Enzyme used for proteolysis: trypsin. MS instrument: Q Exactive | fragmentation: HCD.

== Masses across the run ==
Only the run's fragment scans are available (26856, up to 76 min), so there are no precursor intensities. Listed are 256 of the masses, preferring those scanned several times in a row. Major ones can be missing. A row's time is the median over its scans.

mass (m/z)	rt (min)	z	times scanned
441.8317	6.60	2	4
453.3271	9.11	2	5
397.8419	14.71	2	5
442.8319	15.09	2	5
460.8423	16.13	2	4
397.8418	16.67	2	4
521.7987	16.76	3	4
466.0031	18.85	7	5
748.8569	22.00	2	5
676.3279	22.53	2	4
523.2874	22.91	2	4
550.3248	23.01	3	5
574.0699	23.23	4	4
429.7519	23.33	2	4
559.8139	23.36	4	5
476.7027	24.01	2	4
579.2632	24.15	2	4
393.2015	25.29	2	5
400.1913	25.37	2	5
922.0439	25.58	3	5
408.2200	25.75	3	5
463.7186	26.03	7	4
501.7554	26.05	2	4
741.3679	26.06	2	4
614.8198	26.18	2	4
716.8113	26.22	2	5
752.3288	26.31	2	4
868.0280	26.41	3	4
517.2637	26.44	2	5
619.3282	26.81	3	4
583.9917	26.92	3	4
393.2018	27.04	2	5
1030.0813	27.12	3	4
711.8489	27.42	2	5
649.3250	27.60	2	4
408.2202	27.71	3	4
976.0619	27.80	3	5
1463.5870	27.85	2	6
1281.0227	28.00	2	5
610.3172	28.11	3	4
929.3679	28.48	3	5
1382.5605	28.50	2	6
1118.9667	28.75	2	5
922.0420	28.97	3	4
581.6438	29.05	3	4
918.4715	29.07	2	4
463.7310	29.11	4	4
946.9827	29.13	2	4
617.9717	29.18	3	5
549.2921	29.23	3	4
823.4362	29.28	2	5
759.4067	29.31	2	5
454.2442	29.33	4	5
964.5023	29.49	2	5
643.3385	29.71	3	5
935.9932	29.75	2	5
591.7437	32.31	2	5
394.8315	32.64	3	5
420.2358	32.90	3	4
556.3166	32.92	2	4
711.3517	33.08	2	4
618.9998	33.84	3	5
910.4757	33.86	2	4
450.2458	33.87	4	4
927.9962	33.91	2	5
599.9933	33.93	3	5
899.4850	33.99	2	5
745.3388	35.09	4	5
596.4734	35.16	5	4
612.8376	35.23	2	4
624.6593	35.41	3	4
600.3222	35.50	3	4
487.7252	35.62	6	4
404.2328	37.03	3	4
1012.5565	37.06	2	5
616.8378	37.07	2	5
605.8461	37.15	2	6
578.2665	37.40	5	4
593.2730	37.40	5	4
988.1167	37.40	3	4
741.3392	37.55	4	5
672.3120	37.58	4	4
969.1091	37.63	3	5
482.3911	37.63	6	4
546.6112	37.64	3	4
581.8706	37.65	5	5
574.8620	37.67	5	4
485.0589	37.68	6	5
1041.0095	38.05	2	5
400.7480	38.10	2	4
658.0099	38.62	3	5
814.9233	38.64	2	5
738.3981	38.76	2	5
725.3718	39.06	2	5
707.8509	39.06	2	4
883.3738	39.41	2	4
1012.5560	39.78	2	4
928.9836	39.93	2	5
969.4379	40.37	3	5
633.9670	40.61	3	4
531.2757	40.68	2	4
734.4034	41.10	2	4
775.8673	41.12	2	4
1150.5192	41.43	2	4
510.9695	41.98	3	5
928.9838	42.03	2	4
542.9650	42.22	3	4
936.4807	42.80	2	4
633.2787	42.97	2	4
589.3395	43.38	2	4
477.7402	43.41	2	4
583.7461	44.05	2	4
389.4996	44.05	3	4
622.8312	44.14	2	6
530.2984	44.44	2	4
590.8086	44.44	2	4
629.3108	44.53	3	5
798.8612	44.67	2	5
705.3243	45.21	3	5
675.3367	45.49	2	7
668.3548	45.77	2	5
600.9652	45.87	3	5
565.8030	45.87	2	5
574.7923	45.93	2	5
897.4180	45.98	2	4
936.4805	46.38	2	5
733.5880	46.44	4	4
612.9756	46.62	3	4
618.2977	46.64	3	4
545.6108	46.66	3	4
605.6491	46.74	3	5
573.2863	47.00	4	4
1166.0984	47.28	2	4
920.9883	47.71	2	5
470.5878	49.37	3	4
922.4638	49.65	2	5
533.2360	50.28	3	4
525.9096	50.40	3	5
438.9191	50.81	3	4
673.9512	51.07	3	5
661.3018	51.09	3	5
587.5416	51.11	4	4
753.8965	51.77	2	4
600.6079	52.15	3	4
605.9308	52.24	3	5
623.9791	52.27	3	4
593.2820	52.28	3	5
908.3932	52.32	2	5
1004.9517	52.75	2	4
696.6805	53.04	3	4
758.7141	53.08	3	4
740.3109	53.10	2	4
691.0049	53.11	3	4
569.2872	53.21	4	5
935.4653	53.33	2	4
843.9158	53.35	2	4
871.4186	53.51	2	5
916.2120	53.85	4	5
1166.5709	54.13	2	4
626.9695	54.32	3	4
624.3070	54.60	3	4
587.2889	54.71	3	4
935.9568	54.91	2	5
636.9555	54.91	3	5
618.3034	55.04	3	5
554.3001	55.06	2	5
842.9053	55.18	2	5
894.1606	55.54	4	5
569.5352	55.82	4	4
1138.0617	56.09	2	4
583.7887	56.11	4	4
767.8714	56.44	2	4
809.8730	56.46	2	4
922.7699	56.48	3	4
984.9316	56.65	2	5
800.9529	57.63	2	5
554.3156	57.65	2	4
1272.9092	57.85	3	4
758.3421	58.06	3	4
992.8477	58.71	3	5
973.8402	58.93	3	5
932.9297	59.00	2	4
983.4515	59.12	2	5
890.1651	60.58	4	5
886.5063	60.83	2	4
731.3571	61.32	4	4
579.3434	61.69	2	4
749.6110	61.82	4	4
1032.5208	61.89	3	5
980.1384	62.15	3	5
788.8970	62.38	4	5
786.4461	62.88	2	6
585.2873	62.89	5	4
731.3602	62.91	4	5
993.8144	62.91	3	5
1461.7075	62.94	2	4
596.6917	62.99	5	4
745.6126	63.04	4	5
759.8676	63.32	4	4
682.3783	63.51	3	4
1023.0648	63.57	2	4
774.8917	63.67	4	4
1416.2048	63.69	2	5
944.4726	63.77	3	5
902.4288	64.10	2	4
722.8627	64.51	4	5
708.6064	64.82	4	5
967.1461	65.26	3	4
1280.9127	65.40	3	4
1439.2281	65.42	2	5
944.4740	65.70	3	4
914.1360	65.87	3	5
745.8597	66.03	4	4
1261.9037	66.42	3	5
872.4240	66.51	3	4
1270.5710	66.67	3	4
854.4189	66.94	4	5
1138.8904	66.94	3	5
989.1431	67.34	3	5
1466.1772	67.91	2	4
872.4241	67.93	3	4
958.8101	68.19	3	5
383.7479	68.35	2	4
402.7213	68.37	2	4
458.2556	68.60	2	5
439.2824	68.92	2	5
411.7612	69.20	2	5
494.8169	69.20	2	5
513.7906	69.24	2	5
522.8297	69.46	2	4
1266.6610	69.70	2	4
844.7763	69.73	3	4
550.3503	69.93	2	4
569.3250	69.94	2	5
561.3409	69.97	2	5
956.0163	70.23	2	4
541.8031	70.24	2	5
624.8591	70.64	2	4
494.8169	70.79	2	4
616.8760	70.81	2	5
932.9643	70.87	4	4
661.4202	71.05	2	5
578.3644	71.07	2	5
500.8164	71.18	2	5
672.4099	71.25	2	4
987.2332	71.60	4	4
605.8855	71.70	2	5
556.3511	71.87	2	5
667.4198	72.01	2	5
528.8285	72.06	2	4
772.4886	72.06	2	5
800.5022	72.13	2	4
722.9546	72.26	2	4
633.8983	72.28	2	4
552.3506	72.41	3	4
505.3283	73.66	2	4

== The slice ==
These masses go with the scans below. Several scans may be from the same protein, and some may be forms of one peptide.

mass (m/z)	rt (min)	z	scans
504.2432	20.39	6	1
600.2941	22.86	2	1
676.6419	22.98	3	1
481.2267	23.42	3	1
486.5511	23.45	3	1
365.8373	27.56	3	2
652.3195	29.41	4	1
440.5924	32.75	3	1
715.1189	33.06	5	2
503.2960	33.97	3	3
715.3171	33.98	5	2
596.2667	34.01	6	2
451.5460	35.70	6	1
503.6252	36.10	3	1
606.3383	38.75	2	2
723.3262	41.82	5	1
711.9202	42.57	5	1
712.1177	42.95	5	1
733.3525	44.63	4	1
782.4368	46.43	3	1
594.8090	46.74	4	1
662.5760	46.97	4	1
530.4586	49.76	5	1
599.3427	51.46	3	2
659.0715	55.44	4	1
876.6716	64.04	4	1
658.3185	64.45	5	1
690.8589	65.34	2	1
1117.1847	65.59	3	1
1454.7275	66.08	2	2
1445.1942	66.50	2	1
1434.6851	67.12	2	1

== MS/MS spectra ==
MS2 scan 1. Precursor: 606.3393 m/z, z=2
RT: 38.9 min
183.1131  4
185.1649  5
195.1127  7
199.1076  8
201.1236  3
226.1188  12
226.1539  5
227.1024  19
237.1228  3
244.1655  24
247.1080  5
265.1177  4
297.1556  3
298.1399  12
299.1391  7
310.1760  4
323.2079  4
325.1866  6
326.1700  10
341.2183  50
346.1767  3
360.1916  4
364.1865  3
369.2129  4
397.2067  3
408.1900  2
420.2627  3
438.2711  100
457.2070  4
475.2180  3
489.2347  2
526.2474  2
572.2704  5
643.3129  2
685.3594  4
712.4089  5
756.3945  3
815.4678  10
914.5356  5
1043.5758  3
Peptide call: APQ[+0.9840]VYTIPPPK (99%)
Fragment assignments: [(244.17, "y2"), (341.22, "y3"), (438.27, "y4"), (815.47, "y7"), (914.54, "y8"), (1043.58, "y9"), (298.14, "b3"), (397.21, "b4"), (226.15, "y2-H2O"), (323.21, "y3-H2O"), (420.26, "y4-H2O"), (643.31, "b6-H2O"), (756.39, "b7-H2O"), (369.21, "a4"), (195.11, "int(PP)"), (199.11, "int(PQ[+0.9840]-CO)"), (227.10, "int(PQ[+0.9840])"), (237.12, "int(YT-CO)"), (247.11, "int(YT-H2O)"), (265.12, "int(YT)"), (326.17, "int(PQ[+0.9840]V)"), (346.18, "int(VYT-H2O)"), (364.19, "int(VYT)"), (489.23, "int(PQ[+0.9840]VY)")]

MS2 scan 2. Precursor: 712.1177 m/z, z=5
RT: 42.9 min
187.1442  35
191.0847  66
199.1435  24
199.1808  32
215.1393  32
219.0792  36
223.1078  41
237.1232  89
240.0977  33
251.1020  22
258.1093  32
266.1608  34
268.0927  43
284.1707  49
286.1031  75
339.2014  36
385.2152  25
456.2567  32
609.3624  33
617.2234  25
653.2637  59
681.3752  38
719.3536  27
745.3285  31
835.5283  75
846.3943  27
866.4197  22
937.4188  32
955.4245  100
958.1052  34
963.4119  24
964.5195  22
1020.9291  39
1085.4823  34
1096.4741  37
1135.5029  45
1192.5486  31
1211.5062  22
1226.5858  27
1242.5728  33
Peptide call: DSTYSMSSTLTLTKDEYERHN[+0.9840]SYTC[+57.0215]EATHK (85%)
Fragment assignments: [(284.17, "y2"), (385.22, "y3"), (456.26, "y4"), (745.33, "y6"), (846.39, "y7"), (1096.47, "y9"), (1211.51, "y10"), (963.41, "y15++"), (1020.93, "y16++"), (1135.50, "y18++"), (1242.57, "y20++"), (866.42, "y21+++"), (958.11, "y24+++"), (266.16, "y2-H2O"), (286.10, "b3-H2O")]

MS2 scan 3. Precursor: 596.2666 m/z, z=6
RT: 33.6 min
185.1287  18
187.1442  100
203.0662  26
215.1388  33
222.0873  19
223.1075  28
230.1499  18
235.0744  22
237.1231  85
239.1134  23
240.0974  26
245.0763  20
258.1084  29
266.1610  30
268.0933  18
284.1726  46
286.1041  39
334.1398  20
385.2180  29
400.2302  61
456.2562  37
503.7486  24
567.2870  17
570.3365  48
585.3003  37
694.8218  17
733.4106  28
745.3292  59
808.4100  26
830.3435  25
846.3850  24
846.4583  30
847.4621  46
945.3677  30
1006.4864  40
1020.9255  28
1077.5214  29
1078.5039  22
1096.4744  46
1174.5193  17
Relative to scan 2, the neutral mass is about 16.00 Da heavier. Shared peaks include that scan's y2, y3, y4, y6, y7, y9 and y16++.
Peptide call: DSTYSM[+15.9949]SSTLTLTKDEYERHN[+0.9840]SYTC[+57.0215]EATHK (75%); or DSTYSM[+15.9949]SSTLTLTKDEYERHNSYTC[+57.0215]EATHK at M+1 (10%)
A deamidated peptide is hard to tell from a heavier isotope of the unmodified one.
Fragment assignments for the leading candidate: [(284.17, "y2"), (385.22, "y3"), (456.26, "y4"), (585.30, "y5"), (745.33, "y6"), (846.39, "y7"), (1096.47, "y9"), (1020.93, "y16++"), (203.07, "b2"), (266.16, "y2-H2O"), (567.29, "y5-H2O"), (286.10, "b3-H2O")]

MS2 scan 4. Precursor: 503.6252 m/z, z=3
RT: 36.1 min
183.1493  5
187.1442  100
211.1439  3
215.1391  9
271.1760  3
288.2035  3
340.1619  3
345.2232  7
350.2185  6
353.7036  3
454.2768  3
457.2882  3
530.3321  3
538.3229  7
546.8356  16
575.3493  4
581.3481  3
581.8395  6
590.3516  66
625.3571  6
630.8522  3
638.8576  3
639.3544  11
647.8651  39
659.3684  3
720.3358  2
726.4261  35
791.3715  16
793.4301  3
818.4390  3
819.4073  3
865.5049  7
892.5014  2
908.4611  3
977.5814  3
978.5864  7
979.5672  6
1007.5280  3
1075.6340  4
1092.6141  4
Peptide call: unknown

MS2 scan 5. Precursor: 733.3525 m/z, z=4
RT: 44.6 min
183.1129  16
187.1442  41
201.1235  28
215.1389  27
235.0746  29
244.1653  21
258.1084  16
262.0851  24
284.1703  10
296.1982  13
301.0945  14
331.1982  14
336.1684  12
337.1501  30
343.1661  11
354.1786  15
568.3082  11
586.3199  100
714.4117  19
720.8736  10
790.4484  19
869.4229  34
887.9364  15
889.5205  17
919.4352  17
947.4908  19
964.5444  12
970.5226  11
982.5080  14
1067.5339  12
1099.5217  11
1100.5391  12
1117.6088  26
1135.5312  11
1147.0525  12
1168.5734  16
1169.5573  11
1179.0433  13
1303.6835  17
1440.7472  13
Peptide call: VTITC[+57.0215]SASSSVSYM[+15.9949]HWFQQKPGTSPK (90%)
Fragment assignments: [(244.17, "y2"), (331.20, "y3"), (586.32, "y6"), (714.41, "y7"), (970.52, "y9"), (1117.61, "y10"), (1303.68, "y11"), (1440.75, "y12"), (720.87, "y12++"), (919.44, "y15++"), (1099.52, "y19++"), (201.12, "b2"), (568.31, "y6-H2O"), (1169.56, "y21-H2O++"), (183.11, "b2-H2O"), (296.20, "b3-H2O"), (187.14, "int(TI-CO)"), (215.14, "int(TI)"), (262.09, "int(TC[+57.0215])")]

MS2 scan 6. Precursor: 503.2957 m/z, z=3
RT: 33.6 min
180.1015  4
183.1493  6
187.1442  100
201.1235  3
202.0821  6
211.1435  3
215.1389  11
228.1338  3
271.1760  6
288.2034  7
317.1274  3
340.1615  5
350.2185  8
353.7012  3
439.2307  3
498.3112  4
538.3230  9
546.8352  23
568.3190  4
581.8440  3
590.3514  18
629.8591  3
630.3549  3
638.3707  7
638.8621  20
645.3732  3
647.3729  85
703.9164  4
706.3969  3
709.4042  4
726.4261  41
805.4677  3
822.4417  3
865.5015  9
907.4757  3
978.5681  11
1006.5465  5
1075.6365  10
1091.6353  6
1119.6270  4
Peptide call: TINSPLRPNQVIR (99%)
Fragment assignments: [(288.20, "y2"), (726.43, "y6"), (498.31, "y8++"), (546.84, "y9++"), (590.35, "y10++"), (647.37, "y11++"), (703.92, "y12++"), (215.14, "b2"), (271.18, "y2-NH3"), (709.40, "y6-NH3"), (865.50, "y7-NH3"), (1075.64, "y9-NH3"), (538.32, "y9-NH3++"), (581.84, "y10-NH3++"), (638.37, "y11-H2O++"), (638.86, "y11-NH3++"), (187.14, "a2"), (183.15, "int(PL-CO)"), (202.08, "int(NS)"), (211.14, "int(PL)"), (228.13, "int(IN)"), (340.16, "int(PNQ)"), (439.23, "int(PNQV)"), (706.40, "int(PLRPNQ)")]

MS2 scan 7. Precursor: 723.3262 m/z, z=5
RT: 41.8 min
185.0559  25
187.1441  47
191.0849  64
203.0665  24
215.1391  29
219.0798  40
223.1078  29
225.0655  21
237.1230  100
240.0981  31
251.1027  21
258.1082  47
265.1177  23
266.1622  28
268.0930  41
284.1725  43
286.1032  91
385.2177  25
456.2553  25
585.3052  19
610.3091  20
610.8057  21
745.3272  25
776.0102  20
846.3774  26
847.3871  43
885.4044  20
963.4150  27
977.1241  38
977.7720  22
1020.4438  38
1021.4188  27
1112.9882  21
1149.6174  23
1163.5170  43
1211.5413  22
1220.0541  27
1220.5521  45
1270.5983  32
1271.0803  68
Peptide call: DSTYSMSSTLTLTK[+57.0215]DEYERHNSYTC[+57.0215]EATHK (30%)
Fragment assignments: [(284.17, "y2"), (385.22, "y3"), (456.26, "y4"), (585.31, "y5"), (745.33, "y6"), (846.38, "y7"), (1020.44, "y16++"), (1112.99, "y17++"), (1163.52, "y18++"), (776.01, "y18+++"), (1220.05, "y19++"), (1270.60, "y20++"), (847.39, "y20+++"), (203.07, "b2"), (266.16, "y2-H2O"), (1211.54, "y19-NH3++"), (185.06, "b2-H2O"), (286.10, "b3-H2O"), (1220.55, "y19++ M+1")]

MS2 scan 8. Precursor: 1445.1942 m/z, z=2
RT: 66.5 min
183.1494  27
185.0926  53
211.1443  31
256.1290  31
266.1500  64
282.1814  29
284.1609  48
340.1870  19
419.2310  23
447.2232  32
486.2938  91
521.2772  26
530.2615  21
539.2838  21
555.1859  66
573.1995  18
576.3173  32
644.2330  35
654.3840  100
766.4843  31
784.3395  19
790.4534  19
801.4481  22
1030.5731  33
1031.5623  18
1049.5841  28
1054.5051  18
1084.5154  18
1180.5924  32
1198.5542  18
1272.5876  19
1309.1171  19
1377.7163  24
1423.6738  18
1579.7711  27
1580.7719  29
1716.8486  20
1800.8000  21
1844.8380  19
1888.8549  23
Peptide call: TTAPSVYPLAPVC[+57.0215]GDTTGSSVTLGC[+57.0215]LVK with a calcium ion in place of two protons (+37.947 Da); the site is not settled (40%)
Fragment assignments: [(576.32, "y5"), (790.45, "y7"), (1888.85, "y18"), (185.09, "b2-H2O"), (256.13, "b3-H2O"), (539.28, "b6-H2O")]

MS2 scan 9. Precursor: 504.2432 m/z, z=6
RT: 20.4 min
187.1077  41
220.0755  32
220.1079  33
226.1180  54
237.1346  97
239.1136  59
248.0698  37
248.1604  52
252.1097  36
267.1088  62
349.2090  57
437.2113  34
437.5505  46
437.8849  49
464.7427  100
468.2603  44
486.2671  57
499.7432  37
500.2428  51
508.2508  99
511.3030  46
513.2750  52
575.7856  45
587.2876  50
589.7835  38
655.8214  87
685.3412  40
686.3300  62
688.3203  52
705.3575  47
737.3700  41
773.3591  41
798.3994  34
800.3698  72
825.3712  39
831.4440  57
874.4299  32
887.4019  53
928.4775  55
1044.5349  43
Peptide call: KNWVERN[+0.9840]SYSC[+57.0215]SVVHEGLHNHHTTK (55%); or KN[+0.9840]WVERNSYSC[+57.0215]SVVHEGLHNHHTTK (35%)
These differ only in where the modification sits.
Fragment assignments for the leading candidate: [(248.16, "y2"), (349.21, "y3"), (486.27, "y4"), (737.37, "y6"), (874.43, "y7"), (1044.53, "y9"), (587.29, "y10++"), (655.82, "y11++"), (437.55, "y11+++"), (705.36, "y12++"), (798.40, "y14++"), (508.25, "b8++"), (589.78, "b9++"), (468.26, "y4-H2O"), (226.12, "b2-NH3"), (499.74, "b8-NH3++"), (187.11, "int(SV)"), (220.08, "int(SC[+57.0215]-CO)"), (237.13, "int(VH)"), (239.11, "int(HT)"), (248.07, "int(SC[+57.0215])"), (252.11, "int(HN)"), (267.11, "int(HE)"), (437.21, "int(HEGL)"), (437.88, "y11+++ M+1")]

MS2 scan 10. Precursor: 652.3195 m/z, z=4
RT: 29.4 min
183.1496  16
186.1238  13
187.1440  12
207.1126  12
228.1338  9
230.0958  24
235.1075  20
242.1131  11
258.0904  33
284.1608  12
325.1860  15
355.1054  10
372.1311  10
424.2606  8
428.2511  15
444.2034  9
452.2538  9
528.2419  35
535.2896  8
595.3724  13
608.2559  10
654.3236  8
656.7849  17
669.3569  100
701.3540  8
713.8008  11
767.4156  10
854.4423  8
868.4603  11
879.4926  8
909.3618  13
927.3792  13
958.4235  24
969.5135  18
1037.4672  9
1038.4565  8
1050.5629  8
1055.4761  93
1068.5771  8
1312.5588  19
Peptide call: [+57.0215]-KLEPSGPISTINPC[+57.0215]PPC[+57.0215]KEC[+57.0215]HK (20%); or K[+57.0215]LEPSGPISTINPC[+57.0215]PPC[+57.0215]KEC[+57.0215]HK (20%)
These differ only in where the modification sits.
Fragment assignments for the leading candidate: [(444.20, "y3"), (958.42, "y7"), (1055.48, "y8"), (528.24, "y8++"), (608.26, "y9++"), (1312.56, "y10"), (656.78, "y10++"), (713.80, "y11++"), (186.12, "b1"), (428.25, "b3"), (669.36, "b6"), (879.49, "b8"), (1037.47, "y8-H2O"), (1038.46, "y8-NH3"), (228.13, "int(IN)"), (230.10, "int(PC[+57.0215]-CO)"), (242.11, "int(PSG)"), (258.09, "int(PC[+57.0215])"), (325.19, "int(INP)"), (372.13, "int(NPC[+57.0215])"), (452.25, "int(PSGPI)")]

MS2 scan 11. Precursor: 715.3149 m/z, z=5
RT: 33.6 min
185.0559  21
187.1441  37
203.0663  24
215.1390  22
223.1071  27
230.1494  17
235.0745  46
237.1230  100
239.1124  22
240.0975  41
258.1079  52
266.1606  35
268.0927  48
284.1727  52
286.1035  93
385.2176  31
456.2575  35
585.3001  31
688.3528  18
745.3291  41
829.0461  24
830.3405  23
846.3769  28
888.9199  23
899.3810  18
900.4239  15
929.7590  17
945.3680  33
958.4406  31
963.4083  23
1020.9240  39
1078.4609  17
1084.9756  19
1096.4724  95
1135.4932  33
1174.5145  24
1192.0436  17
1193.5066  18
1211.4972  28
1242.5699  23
Relative to scan 2, the neutral mass is about 15.99 Da heavier. Recurring here: scan 2's y6, y7, y9, y10, y15++, y16++, y18++ and y20++.
Peptide call: DSTYSM[+15.9949]SSTLTLTKDEYERHN[+0.9840]SYTC[+57.0215]EATHK (95%)
Fragment assignments: [(284.17, "y2"), (385.22, "y3"), (456.26, "y4"), (585.30, "y5"), (745.33, "y6"), (846.38, "y7"), (1096.47, "y9"), (1211.50, "y10"), (963.41, "y15++"), (1020.92, "y16++"), (1084.98, "y17++"), (1135.49, "y18++"), (1192.04, "y19++"), (1242.57, "y20++"), (203.07, "b2"), (266.16, "y2-H2O"), (1078.46, "y9-H2O"), (185.06, "b2-H2O"), (286.10, "b3-H2O"), (187.14, "int(TL-CO)"), (215.14, "int(TL)"), (230.15, "int(TK)"), (235.07, "int(SM[+15.9949])"), (239.11, "int(TH)")]

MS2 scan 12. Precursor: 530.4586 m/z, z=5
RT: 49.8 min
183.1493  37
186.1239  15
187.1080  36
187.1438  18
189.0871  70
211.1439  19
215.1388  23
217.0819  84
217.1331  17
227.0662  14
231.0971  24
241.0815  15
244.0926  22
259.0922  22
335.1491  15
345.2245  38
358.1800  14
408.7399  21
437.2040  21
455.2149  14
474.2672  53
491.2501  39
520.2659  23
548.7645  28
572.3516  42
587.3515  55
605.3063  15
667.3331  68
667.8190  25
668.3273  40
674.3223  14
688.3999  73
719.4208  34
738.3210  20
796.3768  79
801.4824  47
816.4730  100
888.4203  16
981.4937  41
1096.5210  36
Peptide call: SVSELPIM[+15.9949]HQDWLNGKEFK[+58.0055]C[+57.0215]R (30%); or SVSELPIM[+15.9949]HQDWLNGK[+58.0055]EFKC[+57.0215]R (10%)
These differ only in where the modification sits.
Fragment assignments for the leading candidate: [(335.15, "y2"), (1096.52, "y8"), (548.76, "y8++"), (605.31, "y9++"), (888.42, "y13++"), (187.11, "b2")]

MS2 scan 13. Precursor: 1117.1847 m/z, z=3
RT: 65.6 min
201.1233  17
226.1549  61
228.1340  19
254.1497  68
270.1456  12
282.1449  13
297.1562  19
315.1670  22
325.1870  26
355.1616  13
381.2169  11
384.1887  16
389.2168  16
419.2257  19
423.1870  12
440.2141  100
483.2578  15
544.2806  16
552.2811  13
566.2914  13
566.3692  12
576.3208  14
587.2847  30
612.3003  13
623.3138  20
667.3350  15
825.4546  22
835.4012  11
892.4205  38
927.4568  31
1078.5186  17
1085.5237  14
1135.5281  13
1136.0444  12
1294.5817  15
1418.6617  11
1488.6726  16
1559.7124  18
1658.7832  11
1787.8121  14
Peptide call: [+26.0157]-NLADFMAQYPATNVEVAGHTDSVGPDAYNQK (85%)
Fragment assignments: [(389.22, "y3"), (552.28, "y4"), (623.31, "y5"), (835.40, "y7"), (892.42, "y8"), (1078.52, "y10"), (1294.58, "y12"), (1488.67, "y14"), (1559.71, "y15"), (1658.78, "y16"), (1787.81, "y17"), (1135.53, "y22++"), (254.15, "b2"), (325.19, "b3"), (440.21, "b4"), (587.28, "b5"), (423.19, "b4-NH3"), (226.15, "a2"), (228.13, "int(VAG)"), (270.15, "int(PAT)"), (297.16, "int(TNV-H2O)"), (315.17, "int(TNV)"), (384.19, "int(PATN)"), (483.26, "int(PATNV)"), (612.30, "int(PATNVE)")]

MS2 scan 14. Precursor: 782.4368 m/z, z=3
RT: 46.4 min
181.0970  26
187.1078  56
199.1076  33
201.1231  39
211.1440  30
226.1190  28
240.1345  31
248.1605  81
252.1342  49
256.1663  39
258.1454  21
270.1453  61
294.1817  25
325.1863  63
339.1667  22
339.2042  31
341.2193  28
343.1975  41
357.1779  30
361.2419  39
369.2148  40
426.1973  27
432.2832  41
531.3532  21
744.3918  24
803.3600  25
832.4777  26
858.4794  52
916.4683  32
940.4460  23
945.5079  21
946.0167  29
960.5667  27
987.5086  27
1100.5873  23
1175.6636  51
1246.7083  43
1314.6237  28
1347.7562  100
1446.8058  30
Peptide call: GVVSLSSEVAISDAQKATAVAITK (90%)
Fragment assignments: [(248.16, "y2"), (361.24, "y3"), (432.28, "y4"), (531.35, "y5"), (858.48, "y17++"), (945.51, "y19++"), (256.17, "b3"), (343.20, "b4"), (325.19, "b4-H2O"), (946.02, "y19++ M+1")]

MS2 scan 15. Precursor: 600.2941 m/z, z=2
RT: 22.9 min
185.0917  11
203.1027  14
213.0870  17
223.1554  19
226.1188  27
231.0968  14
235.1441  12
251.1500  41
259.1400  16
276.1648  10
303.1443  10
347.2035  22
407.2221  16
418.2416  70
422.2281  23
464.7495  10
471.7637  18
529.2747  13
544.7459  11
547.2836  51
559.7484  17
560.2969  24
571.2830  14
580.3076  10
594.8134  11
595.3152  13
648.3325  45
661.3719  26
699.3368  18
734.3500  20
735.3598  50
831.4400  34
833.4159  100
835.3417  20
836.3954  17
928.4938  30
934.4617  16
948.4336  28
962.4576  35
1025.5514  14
Peptide call: GPAMPAAADAATR (70%); or LHIC[+57.0215]DHFTR at M+1 (10%)
More than one sequence is compatible with the scan.
Fragment assignments for the leading candidate: [(276.16, "y2"), (347.20, "y3"), (418.24, "y4"), (226.12, "b3"), (259.14, "y2-NH3")]

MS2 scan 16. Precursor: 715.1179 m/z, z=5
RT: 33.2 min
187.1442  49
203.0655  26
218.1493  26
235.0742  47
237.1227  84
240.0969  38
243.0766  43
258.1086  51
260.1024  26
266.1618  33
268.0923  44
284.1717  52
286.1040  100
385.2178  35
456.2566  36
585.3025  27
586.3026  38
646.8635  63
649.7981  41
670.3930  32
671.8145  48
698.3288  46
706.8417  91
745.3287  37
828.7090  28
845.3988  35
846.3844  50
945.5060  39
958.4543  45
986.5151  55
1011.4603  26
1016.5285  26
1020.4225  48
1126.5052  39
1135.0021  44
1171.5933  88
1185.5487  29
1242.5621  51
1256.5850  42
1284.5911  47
Against scan 11, this peptide measures about 0.99 Da lighter. Shared peaks include that scan's b2, y2, y3, y4, y5, y6 and y7. Moved by the same mass, divided by the ion's charge: scan 11's y16++ to 1020.42, y18++ to 1135.00.
Peptide call: DSTYSM[+15.9949]SSTLTLTKDEYERHNSYTC[+57.0215]EATHK (90%)
Fragment assignments: [(284.17, "y2"), (385.22, "y3"), (456.26, "y4"), (585.30, "y5"), (745.33, "y6"), (846.38, "y7"), (1020.42, "y16++"), (1135.00, "y18++"), (203.07, "b2"), (266.16, "y2-H2O"), (1126.51, "y18-NH3++"), (286.10, "b3-H2O")]

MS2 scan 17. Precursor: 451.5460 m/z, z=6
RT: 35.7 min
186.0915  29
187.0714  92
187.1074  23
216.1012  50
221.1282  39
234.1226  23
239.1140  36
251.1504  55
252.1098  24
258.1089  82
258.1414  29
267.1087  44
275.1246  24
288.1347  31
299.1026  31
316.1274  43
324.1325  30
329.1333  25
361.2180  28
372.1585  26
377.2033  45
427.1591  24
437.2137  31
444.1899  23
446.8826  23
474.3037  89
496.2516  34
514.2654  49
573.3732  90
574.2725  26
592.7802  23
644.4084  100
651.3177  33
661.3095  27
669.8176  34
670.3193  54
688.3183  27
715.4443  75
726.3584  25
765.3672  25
Peptide call: WEAGNTFTC[+57.0215]SVLHEGLHNHHTEK (90%)
Fragment assignments: [(377.20, "y3"), (514.27, "y4"), (651.32, "y5"), (765.37, "y6"), (669.82, "y11++"), (446.88, "y11+++"), (726.36, "y12++"), (316.13, "b2"), (444.19, "b4"), (258.14, "y2-H2O"), (496.25, "y4-H2O"), (592.78, "y10-NH3++"), (661.31, "y11-NH3++"), (288.13, "a2"), (258.11, "int(EAG)"), (324.13, "int(HEG)"), (437.21, "int(LHEG)"), (670.32, "y11++ M+1")]

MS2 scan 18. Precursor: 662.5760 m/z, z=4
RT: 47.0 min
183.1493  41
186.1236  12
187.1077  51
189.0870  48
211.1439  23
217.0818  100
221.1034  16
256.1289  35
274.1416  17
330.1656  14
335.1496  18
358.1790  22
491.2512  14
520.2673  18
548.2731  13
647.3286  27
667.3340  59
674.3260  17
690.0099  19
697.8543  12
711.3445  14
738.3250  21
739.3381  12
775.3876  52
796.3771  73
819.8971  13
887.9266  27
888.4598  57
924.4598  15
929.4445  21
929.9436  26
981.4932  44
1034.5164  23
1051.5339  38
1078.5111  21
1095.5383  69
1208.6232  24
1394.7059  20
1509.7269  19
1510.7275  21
Peptide call: SVSELPIM[+15.9949]HQDWLNGKEFK[+57.0215]C[+57.0215]R (70%)
Fragment assignments: [(335.15, "y2"), (520.27, "y3"), (667.33, "y4"), (796.38, "y5"), (981.49, "y7"), (491.25, "y7++"), (1095.54, "y8"), (548.27, "y8++"), (1208.62, "y9"), (1394.71, "y10"), (697.85, "y10++"), (1509.73, "y11"), (887.93, "y13++"), (711.34, "y16+++"), (187.11, "b2"), (274.14, "b3"), (1078.51, "y8-NH3"), (256.13, "b3-H2O"), (183.15, "int(LP-CO)"), (186.12, "int(GK)"), (189.09, "int(SE-CO)"), (211.14, "int(LP)"), (217.08, "int(SE)"), (330.17, "int(SEL)"), (358.18, "int(PIM[+15.9949])"), (738.33, "int(PIM[+15.9949]HQD)"), (1510.73, "y11 M+1")]

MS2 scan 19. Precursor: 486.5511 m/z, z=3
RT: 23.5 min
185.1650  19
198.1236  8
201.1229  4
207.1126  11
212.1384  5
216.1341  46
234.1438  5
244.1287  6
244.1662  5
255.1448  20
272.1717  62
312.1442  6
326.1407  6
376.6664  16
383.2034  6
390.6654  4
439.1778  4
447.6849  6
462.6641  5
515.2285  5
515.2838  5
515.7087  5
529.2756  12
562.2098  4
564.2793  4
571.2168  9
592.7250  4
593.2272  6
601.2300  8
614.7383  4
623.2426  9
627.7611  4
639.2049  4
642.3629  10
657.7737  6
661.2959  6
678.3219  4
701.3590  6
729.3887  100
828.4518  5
Peptide call: VITNANENYEPR and a calcium ion in place of two protons (+37.947 Da), position not fixed by the fragments (40%)
Fragment assignments: [(272.17, "y2"), (564.28, "y4"), (678.32, "y5"), (623.24, "y10++"), (255.14, "y2-NH3"), (383.20, "y3-H2O"), (661.30, "y5-NH3"), (614.74, "y10-NH3++"), (185.17, "a2")]

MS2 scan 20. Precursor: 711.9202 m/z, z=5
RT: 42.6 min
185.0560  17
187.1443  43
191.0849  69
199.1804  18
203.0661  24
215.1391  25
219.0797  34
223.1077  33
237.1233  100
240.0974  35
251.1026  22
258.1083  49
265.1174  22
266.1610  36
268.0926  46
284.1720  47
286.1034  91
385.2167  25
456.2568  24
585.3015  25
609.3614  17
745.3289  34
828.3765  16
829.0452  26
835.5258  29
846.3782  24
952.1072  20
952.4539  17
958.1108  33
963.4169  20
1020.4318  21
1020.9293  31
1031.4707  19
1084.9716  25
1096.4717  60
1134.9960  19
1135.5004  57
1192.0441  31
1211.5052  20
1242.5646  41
Relative to scan 2, this peptide measures about 0.99 Da lighter. Recurring here: scan 2's y2, y3, y4, y6, y7 and y9. Shifted by that mass, divided by the ion's charge: scan 2's y16++ to 1020.43, y18++ to 1135.00.
Peptide call: DSTYSMSSTLTLTKDEYERHNSYTC[+57.0215]EATHK (90%)
Fragment assignments: [(284.17, "y2"), (385.22, "y3"), (456.26, "y4"), (585.30, "y5"), (745.33, "y6"), (846.38, "y7"), (1096.47, "y9"), (1020.43, "y16++"), (1135.00, "y18++"), (828.38, "y20+++"), (203.07, "b2"), (266.16, "y2-H2O"), (185.06, "b2-H2O"), (286.10, "b3-H2O"), (1020.93, "y16++ M+1")]

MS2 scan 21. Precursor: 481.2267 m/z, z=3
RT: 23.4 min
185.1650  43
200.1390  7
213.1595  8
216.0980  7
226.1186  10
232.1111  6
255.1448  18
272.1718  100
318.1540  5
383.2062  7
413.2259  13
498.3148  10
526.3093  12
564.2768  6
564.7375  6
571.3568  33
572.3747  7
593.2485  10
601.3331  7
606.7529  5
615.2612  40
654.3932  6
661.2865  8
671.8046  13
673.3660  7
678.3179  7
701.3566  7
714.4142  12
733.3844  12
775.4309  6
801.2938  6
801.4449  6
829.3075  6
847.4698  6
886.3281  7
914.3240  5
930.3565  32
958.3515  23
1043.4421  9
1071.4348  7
Peptide call: VITNANENYEPR plus a sodium ion in place of a proton (+21.982 Da), site not determined (90%)
Fragment assignments: [(272.17, "y2"), (564.28, "y4"), (678.32, "y5"), (564.74, "y9++"), (615.26, "y10++"), (671.80, "y11++"), (213.16, "b2"), (255.14, "y2-NH3"), (383.21, "y3-H2O"), (606.75, "y10-NH3++"), (185.17, "a2"), (216.10, "int(TN)")]

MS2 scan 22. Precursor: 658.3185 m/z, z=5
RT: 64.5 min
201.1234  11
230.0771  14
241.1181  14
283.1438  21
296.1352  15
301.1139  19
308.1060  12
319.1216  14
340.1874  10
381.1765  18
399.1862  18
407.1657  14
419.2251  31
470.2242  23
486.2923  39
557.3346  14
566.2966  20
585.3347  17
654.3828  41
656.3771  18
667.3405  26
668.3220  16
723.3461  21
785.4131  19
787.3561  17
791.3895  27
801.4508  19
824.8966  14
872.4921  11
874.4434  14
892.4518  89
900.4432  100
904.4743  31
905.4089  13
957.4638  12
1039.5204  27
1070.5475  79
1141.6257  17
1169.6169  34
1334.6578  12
Peptide call: ISRVEAEDLGVYYC[+57.0215]FQGSHFPYTFGGGTK at M+2 (90%)
Fragment assignments: [(419.23, "y5"), (566.30, "y6"), (667.34, "y7"), (201.12, "b2"), (585.33, "b5"), (656.38, "b6"), (785.41, "b7"), (900.44, "b8"), (1070.55, "b10"), (1169.62, "b11"), (1141.63, "a11")]

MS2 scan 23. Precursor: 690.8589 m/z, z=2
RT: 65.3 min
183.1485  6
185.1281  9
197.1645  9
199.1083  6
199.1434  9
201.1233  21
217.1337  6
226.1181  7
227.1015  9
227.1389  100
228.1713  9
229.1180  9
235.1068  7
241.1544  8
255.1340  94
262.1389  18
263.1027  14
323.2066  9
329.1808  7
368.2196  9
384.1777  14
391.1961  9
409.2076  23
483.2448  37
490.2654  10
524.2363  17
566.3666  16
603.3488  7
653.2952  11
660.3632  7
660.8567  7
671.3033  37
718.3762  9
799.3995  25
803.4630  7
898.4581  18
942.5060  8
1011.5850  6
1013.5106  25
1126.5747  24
Peptide call: [+26.0157]-VELDVKFDFDK (90%)
Fragment assignments: [(262.14, "y2"), (409.21, "y3"), (524.24, "y4"), (671.30, "y5"), (799.40, "y6"), (898.46, "y7"), (1013.51, "y8"), (1126.57, "y9"), (255.13, "b2"), (368.22, "b3"), (483.24, "b4"), (391.20, "y3-H2O"), (653.30, "y5-H2O"), (227.14, "a2"), (201.12, "int(LD-CO)"), (228.17, "int(VK)"), (229.12, "int(LD)"), (235.11, "int(FD-CO)"), (263.10, "int(FD)"), (490.27, "int(DVKF)")]

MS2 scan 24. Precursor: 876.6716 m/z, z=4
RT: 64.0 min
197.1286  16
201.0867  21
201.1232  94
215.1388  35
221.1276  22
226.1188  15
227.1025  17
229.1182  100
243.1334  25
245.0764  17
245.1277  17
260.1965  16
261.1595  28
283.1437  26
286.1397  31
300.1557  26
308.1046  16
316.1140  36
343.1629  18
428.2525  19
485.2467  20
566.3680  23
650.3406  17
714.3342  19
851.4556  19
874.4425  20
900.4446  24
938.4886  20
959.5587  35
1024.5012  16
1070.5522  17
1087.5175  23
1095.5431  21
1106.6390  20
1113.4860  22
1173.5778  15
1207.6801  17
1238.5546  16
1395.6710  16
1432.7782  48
Peptide call: VEAEDLGIYYC[+57.0215]WQN[+0.9840]THFPQTFGGGTKLEIK at M+1 (35%); or VEAEDLGIYYC[+57.0215]WQNTHFPQ[+0.9840]TFGGGTKLEIK at M+1 (10%)
Fragment assignments for the leading candidate: [(260.20, "y2"), (938.49, "y17++"), (1095.54, "y19++"), (229.12, "b2"), (300.16, "b3"), (714.33, "b7"), (201.12, "a2"), (286.14, "int(DLG)"), (316.11, "int(AED)")]

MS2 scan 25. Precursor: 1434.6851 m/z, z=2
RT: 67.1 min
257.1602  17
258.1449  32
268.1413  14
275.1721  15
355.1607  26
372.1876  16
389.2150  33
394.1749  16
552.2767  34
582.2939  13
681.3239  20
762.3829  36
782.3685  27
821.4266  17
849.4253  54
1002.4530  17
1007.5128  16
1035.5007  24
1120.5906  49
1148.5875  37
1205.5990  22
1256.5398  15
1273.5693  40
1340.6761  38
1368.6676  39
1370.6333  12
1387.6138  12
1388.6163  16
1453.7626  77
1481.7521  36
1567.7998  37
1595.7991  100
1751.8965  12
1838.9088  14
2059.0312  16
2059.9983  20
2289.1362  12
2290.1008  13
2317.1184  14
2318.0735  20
Peptide call: Q[-17.0265]RPGQGLEWIGWIFPGSGSTYYTER (20%); or QRPGQ[-17.0265]GLEWIGWIFPGSGSTYYTER (20%)
These differ only in where the modification sits.
Fragment assignments for the leading candidate: [(268.14, "b2"), (849.43, "b8"), (1035.50, "b9"), (1148.59, "b10"), (1205.60, "b11"), (821.43, "a8"), (1007.51, "a9"), (1120.59, "a10")]

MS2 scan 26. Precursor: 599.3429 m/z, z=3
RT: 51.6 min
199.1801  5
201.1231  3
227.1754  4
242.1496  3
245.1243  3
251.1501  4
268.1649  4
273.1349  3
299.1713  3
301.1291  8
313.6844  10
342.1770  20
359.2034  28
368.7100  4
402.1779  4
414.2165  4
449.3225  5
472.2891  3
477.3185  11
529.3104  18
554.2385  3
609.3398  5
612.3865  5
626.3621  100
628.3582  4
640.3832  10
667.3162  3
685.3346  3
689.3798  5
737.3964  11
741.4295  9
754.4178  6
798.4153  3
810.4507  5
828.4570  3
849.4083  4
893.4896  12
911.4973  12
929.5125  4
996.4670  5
Peptide call: LLIHYTSTLQPGIPSR (99%)
Fragment assignments: [(359.20, "y3"), (472.29, "y4"), (529.31, "y5"), (626.36, "y6"), (313.68, "y6++"), (754.42, "y7"), (227.18, "b2"), (477.32, "b4"), (640.38, "b5"), (741.43, "b6"), (828.46, "b7"), (929.51, "b8"), (245.12, "y2-NH3"), (342.18, "y3-NH3"), (609.34, "y6-NH3"), (737.40, "y7-NH3"), (368.71, "y7-H2O++"), (810.45, "b7-H2O"), (911.50, "b8-H2O"), (199.18, "a2"), (449.32, "a4"), (612.39, "a5"), (242.15, "int(LQ)"), (251.15, "int(IH)"), (268.16, "int(PGI)"), (273.13, "int(HY-CO)"), (301.13, "int(HY)"), (402.18, "int(HYT)"), (414.22, "int(IHY)")]

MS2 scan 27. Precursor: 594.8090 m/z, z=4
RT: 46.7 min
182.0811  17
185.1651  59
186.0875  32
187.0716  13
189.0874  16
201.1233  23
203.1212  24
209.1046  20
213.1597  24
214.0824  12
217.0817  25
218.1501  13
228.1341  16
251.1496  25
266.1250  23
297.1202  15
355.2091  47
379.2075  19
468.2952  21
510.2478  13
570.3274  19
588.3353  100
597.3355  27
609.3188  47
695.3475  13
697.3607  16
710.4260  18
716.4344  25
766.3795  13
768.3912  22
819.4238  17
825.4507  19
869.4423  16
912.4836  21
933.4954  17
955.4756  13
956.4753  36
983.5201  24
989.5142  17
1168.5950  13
Peptide call: VMIHQPLGGFQGQASDIEIHAK (99%)
Fragment assignments: [(218.15, "y2"), (355.21, "y3"), (468.30, "y4"), (597.34, "y5"), (710.43, "y6"), (825.45, "y7"), (912.48, "y8"), (983.52, "y9"), (1168.60, "y11"), (609.32, "b5"), (933.50, "b9"), (697.36, "b13++"), (201.12, "y2-NH3"), (203.12, "a2"), (228.13, "int(LGG)"), (379.21, "int(IHQ)"), (510.25, "int(MIHQ)")]

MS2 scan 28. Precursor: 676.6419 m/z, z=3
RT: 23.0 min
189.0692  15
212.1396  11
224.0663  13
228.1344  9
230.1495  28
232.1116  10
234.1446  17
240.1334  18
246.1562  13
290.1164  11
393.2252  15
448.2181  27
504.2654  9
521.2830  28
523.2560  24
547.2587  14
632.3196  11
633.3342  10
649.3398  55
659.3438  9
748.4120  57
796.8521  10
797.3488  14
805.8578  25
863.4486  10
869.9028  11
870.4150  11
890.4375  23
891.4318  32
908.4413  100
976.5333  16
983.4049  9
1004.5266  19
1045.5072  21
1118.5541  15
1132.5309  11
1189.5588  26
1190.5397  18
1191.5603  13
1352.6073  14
Peptide call: GMTKEEYGSHC[+57.0215]VQQFAR (99%)
Fragment assignments: [(246.16, "y2"), (393.23, "y3"), (521.28, "y4"), (649.34, "y5"), (748.41, "y6"), (908.44, "y7"), (1045.51, "y8"), (523.26, "y8++"), (1132.53, "y9"), (1189.56, "y10"), (1352.61, "y11"), (805.86, "y13++"), (869.90, "y14++"), (189.07, "b2"), (290.12, "b3"), (547.26, "b5"), (983.40, "b9"), (504.27, "y4-NH3"), (632.32, "y5-NH3"), (796.85, "y13-H2O++"), (797.35, "y13-NH3++"), (212.14, "int(TK-H2O)"), (228.13, "int(VQ)"), (230.15, "int(TK)")]

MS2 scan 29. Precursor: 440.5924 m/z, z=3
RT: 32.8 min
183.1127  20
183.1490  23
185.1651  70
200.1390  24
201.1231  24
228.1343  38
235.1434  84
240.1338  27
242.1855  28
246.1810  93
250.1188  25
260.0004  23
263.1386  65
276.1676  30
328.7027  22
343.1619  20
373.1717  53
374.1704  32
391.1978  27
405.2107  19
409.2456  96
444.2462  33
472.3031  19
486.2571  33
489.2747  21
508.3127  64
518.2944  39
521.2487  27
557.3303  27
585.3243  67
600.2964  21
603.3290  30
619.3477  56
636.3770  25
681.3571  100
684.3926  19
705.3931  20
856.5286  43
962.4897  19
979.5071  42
Peptide call: VLKEDVQVYVK (99%)
Fragment assignments: [(246.18, "y2"), (409.25, "y3"), (508.31, "y4"), (636.38, "y5"), (979.51, "y8"), (585.32, "b5"), (684.39, "b6"), (619.35, "y5-NH3"), (962.49, "y8-NH3"), (185.17, "a2"), (557.33, "a5"), (343.16, "int(DVQ)"), (373.17, "int(KED)"), (391.20, "int(QVY)"), (486.26, "int(LKED)")]

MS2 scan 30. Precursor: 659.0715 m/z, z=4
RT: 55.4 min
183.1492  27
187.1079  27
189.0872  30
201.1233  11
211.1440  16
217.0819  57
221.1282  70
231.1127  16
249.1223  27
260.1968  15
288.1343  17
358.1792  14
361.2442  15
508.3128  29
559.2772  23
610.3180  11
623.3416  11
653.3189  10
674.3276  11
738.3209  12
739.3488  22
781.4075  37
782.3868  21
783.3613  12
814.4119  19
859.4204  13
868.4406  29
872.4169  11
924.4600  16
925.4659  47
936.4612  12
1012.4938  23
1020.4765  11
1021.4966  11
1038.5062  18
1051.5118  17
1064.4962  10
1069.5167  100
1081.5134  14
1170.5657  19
Peptide call: no peptide assigned

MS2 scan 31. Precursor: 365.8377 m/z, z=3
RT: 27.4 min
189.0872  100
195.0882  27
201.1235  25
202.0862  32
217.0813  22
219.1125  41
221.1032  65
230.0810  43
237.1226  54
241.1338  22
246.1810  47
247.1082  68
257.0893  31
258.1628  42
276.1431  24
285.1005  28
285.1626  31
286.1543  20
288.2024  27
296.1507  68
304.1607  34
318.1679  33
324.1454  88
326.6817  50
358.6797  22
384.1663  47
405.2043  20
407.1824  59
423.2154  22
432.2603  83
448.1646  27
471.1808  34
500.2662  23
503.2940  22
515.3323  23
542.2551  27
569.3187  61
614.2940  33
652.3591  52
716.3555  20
Peptide call: DTYM[+15.9949]HWVK (99%)
Fragment assignments: [(246.18, "y2"), (432.26, "y3"), (569.32, "y4"), (285.16, "y4++"), (716.36, "y5"), (358.68, "y5++"), (217.08, "b2"), (652.36, "y5-CH4SO"), (326.68, "y5-CH4SO++"), (189.09, "a2"), (423.22, "int(HWV)"), (448.16, "int(YM[+15.9949]H)"), (471.18, "int(M[+15.9949]HW)")]

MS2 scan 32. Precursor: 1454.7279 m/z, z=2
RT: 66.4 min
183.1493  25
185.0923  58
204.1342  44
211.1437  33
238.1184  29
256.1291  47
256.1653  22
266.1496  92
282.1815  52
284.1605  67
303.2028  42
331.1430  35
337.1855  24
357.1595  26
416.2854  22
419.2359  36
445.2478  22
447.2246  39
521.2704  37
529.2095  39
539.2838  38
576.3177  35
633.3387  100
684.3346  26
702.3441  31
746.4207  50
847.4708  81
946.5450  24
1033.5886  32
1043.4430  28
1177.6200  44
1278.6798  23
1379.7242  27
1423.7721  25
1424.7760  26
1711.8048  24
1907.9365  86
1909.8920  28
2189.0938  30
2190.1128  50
Peptide call: no confident match

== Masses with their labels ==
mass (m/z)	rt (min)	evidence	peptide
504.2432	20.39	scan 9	KNWVERN[+0.9840]SYSC[+57.0215]SVVHEGLHNHHTTK (site uncertain)
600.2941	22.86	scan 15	GPAMPAAADAATR (uncertain)
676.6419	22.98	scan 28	GMTKEEYGSHC[+57.0215]VQQFAR
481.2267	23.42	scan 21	VITNANENYEPR with a sodium ion in place of a proton (+21.982 Da); the site is not settled
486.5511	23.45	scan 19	VITNANENYEPR with a calcium ion in place of two protons (+37.947 Da) (unlocalised) (only a guess)
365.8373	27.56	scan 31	DTYM[+15.9949]HWVK
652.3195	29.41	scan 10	[+57.0215]-KLEPSGPISTINPC[+57.0215]PPC[+57.0215]KEC[+57.0215]HK (only a guess)
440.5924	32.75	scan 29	VLKEDVQVYVK
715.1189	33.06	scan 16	DSTYSM[+15.9949]SSTLTLTKDEYERHNSYTC[+57.0215]EATHK
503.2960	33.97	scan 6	TINSPLRPNQVIR
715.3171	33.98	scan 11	DSTYSM[+15.9949]SSTLTLTKDEYERHN[+0.9840]SYTC[+57.0215]EATHK
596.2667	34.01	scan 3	DSTYSM[+15.9949]SSTLTLTKDEYERHN[+0.9840]SYTC[+57.0215]EATHK (uncertain)
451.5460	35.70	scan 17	WEAGNTFTC[+57.0215]SVLHEGLHNHHTEK
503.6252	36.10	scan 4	unassigned
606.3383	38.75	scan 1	APQ[+0.9840]VYTIPPPK
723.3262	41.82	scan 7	DSTYSMSSTLTLTK[+57.0215]DEYERHNSYTC[+57.0215]EATHK (only a guess)
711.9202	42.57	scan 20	DSTYSMSSTLTLTKDEYERHNSYTC[+57.0215]EATHK
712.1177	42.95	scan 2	DSTYSMSSTLTLTKDEYERHN[+0.9840]SYTC[+57.0215]EATHK
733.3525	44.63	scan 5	VTITC[+57.0215]SASSSVSYM[+15.9949]HWFQQKPGTSPK
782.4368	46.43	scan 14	GVVSLSSEVAISDAQKATAVAITK
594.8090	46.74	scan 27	VMIHQPLGGFQGQASDIEIHAK
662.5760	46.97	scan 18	SVSELPIM[+15.9949]HQDWLNGKEFK[+57.0215]C[+57.0215]R (uncertain)
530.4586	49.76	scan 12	SVSELPIM[+15.9949]HQDWLNGKEFK[+58.0055]C[+57.0215]R (only a guess)
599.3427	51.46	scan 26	LLIHYTSTLQPGIPSR
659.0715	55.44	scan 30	unassigned
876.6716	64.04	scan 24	VEAEDLGIYYC[+57.0215]WQN[+0.9840]THFPQTFGGGTKLEIK at M+1 (only a guess)
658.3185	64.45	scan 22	ISRVEAEDLGVYYC[+57.0215]FQGSHFPYTFGGGTK at M+2
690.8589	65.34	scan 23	[+26.0157]-VELDVKFDFDK
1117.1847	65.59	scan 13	[+26.0157]-NLADFMAQYPATNVEVAGHTDSVGPDAYNQK
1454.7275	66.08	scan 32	unassigned
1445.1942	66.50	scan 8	TTAPSVYPLAPVC[+57.0215]GDTTGSSVTLGC[+57.0215]LVK and a calcium ion in place of two protons (+37.947 Da), position not fixed by the fragments (only a guess)
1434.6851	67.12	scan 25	Q[-17.0265]RPGQGLEWIGWIFPGSGSTYYTER (only a guess)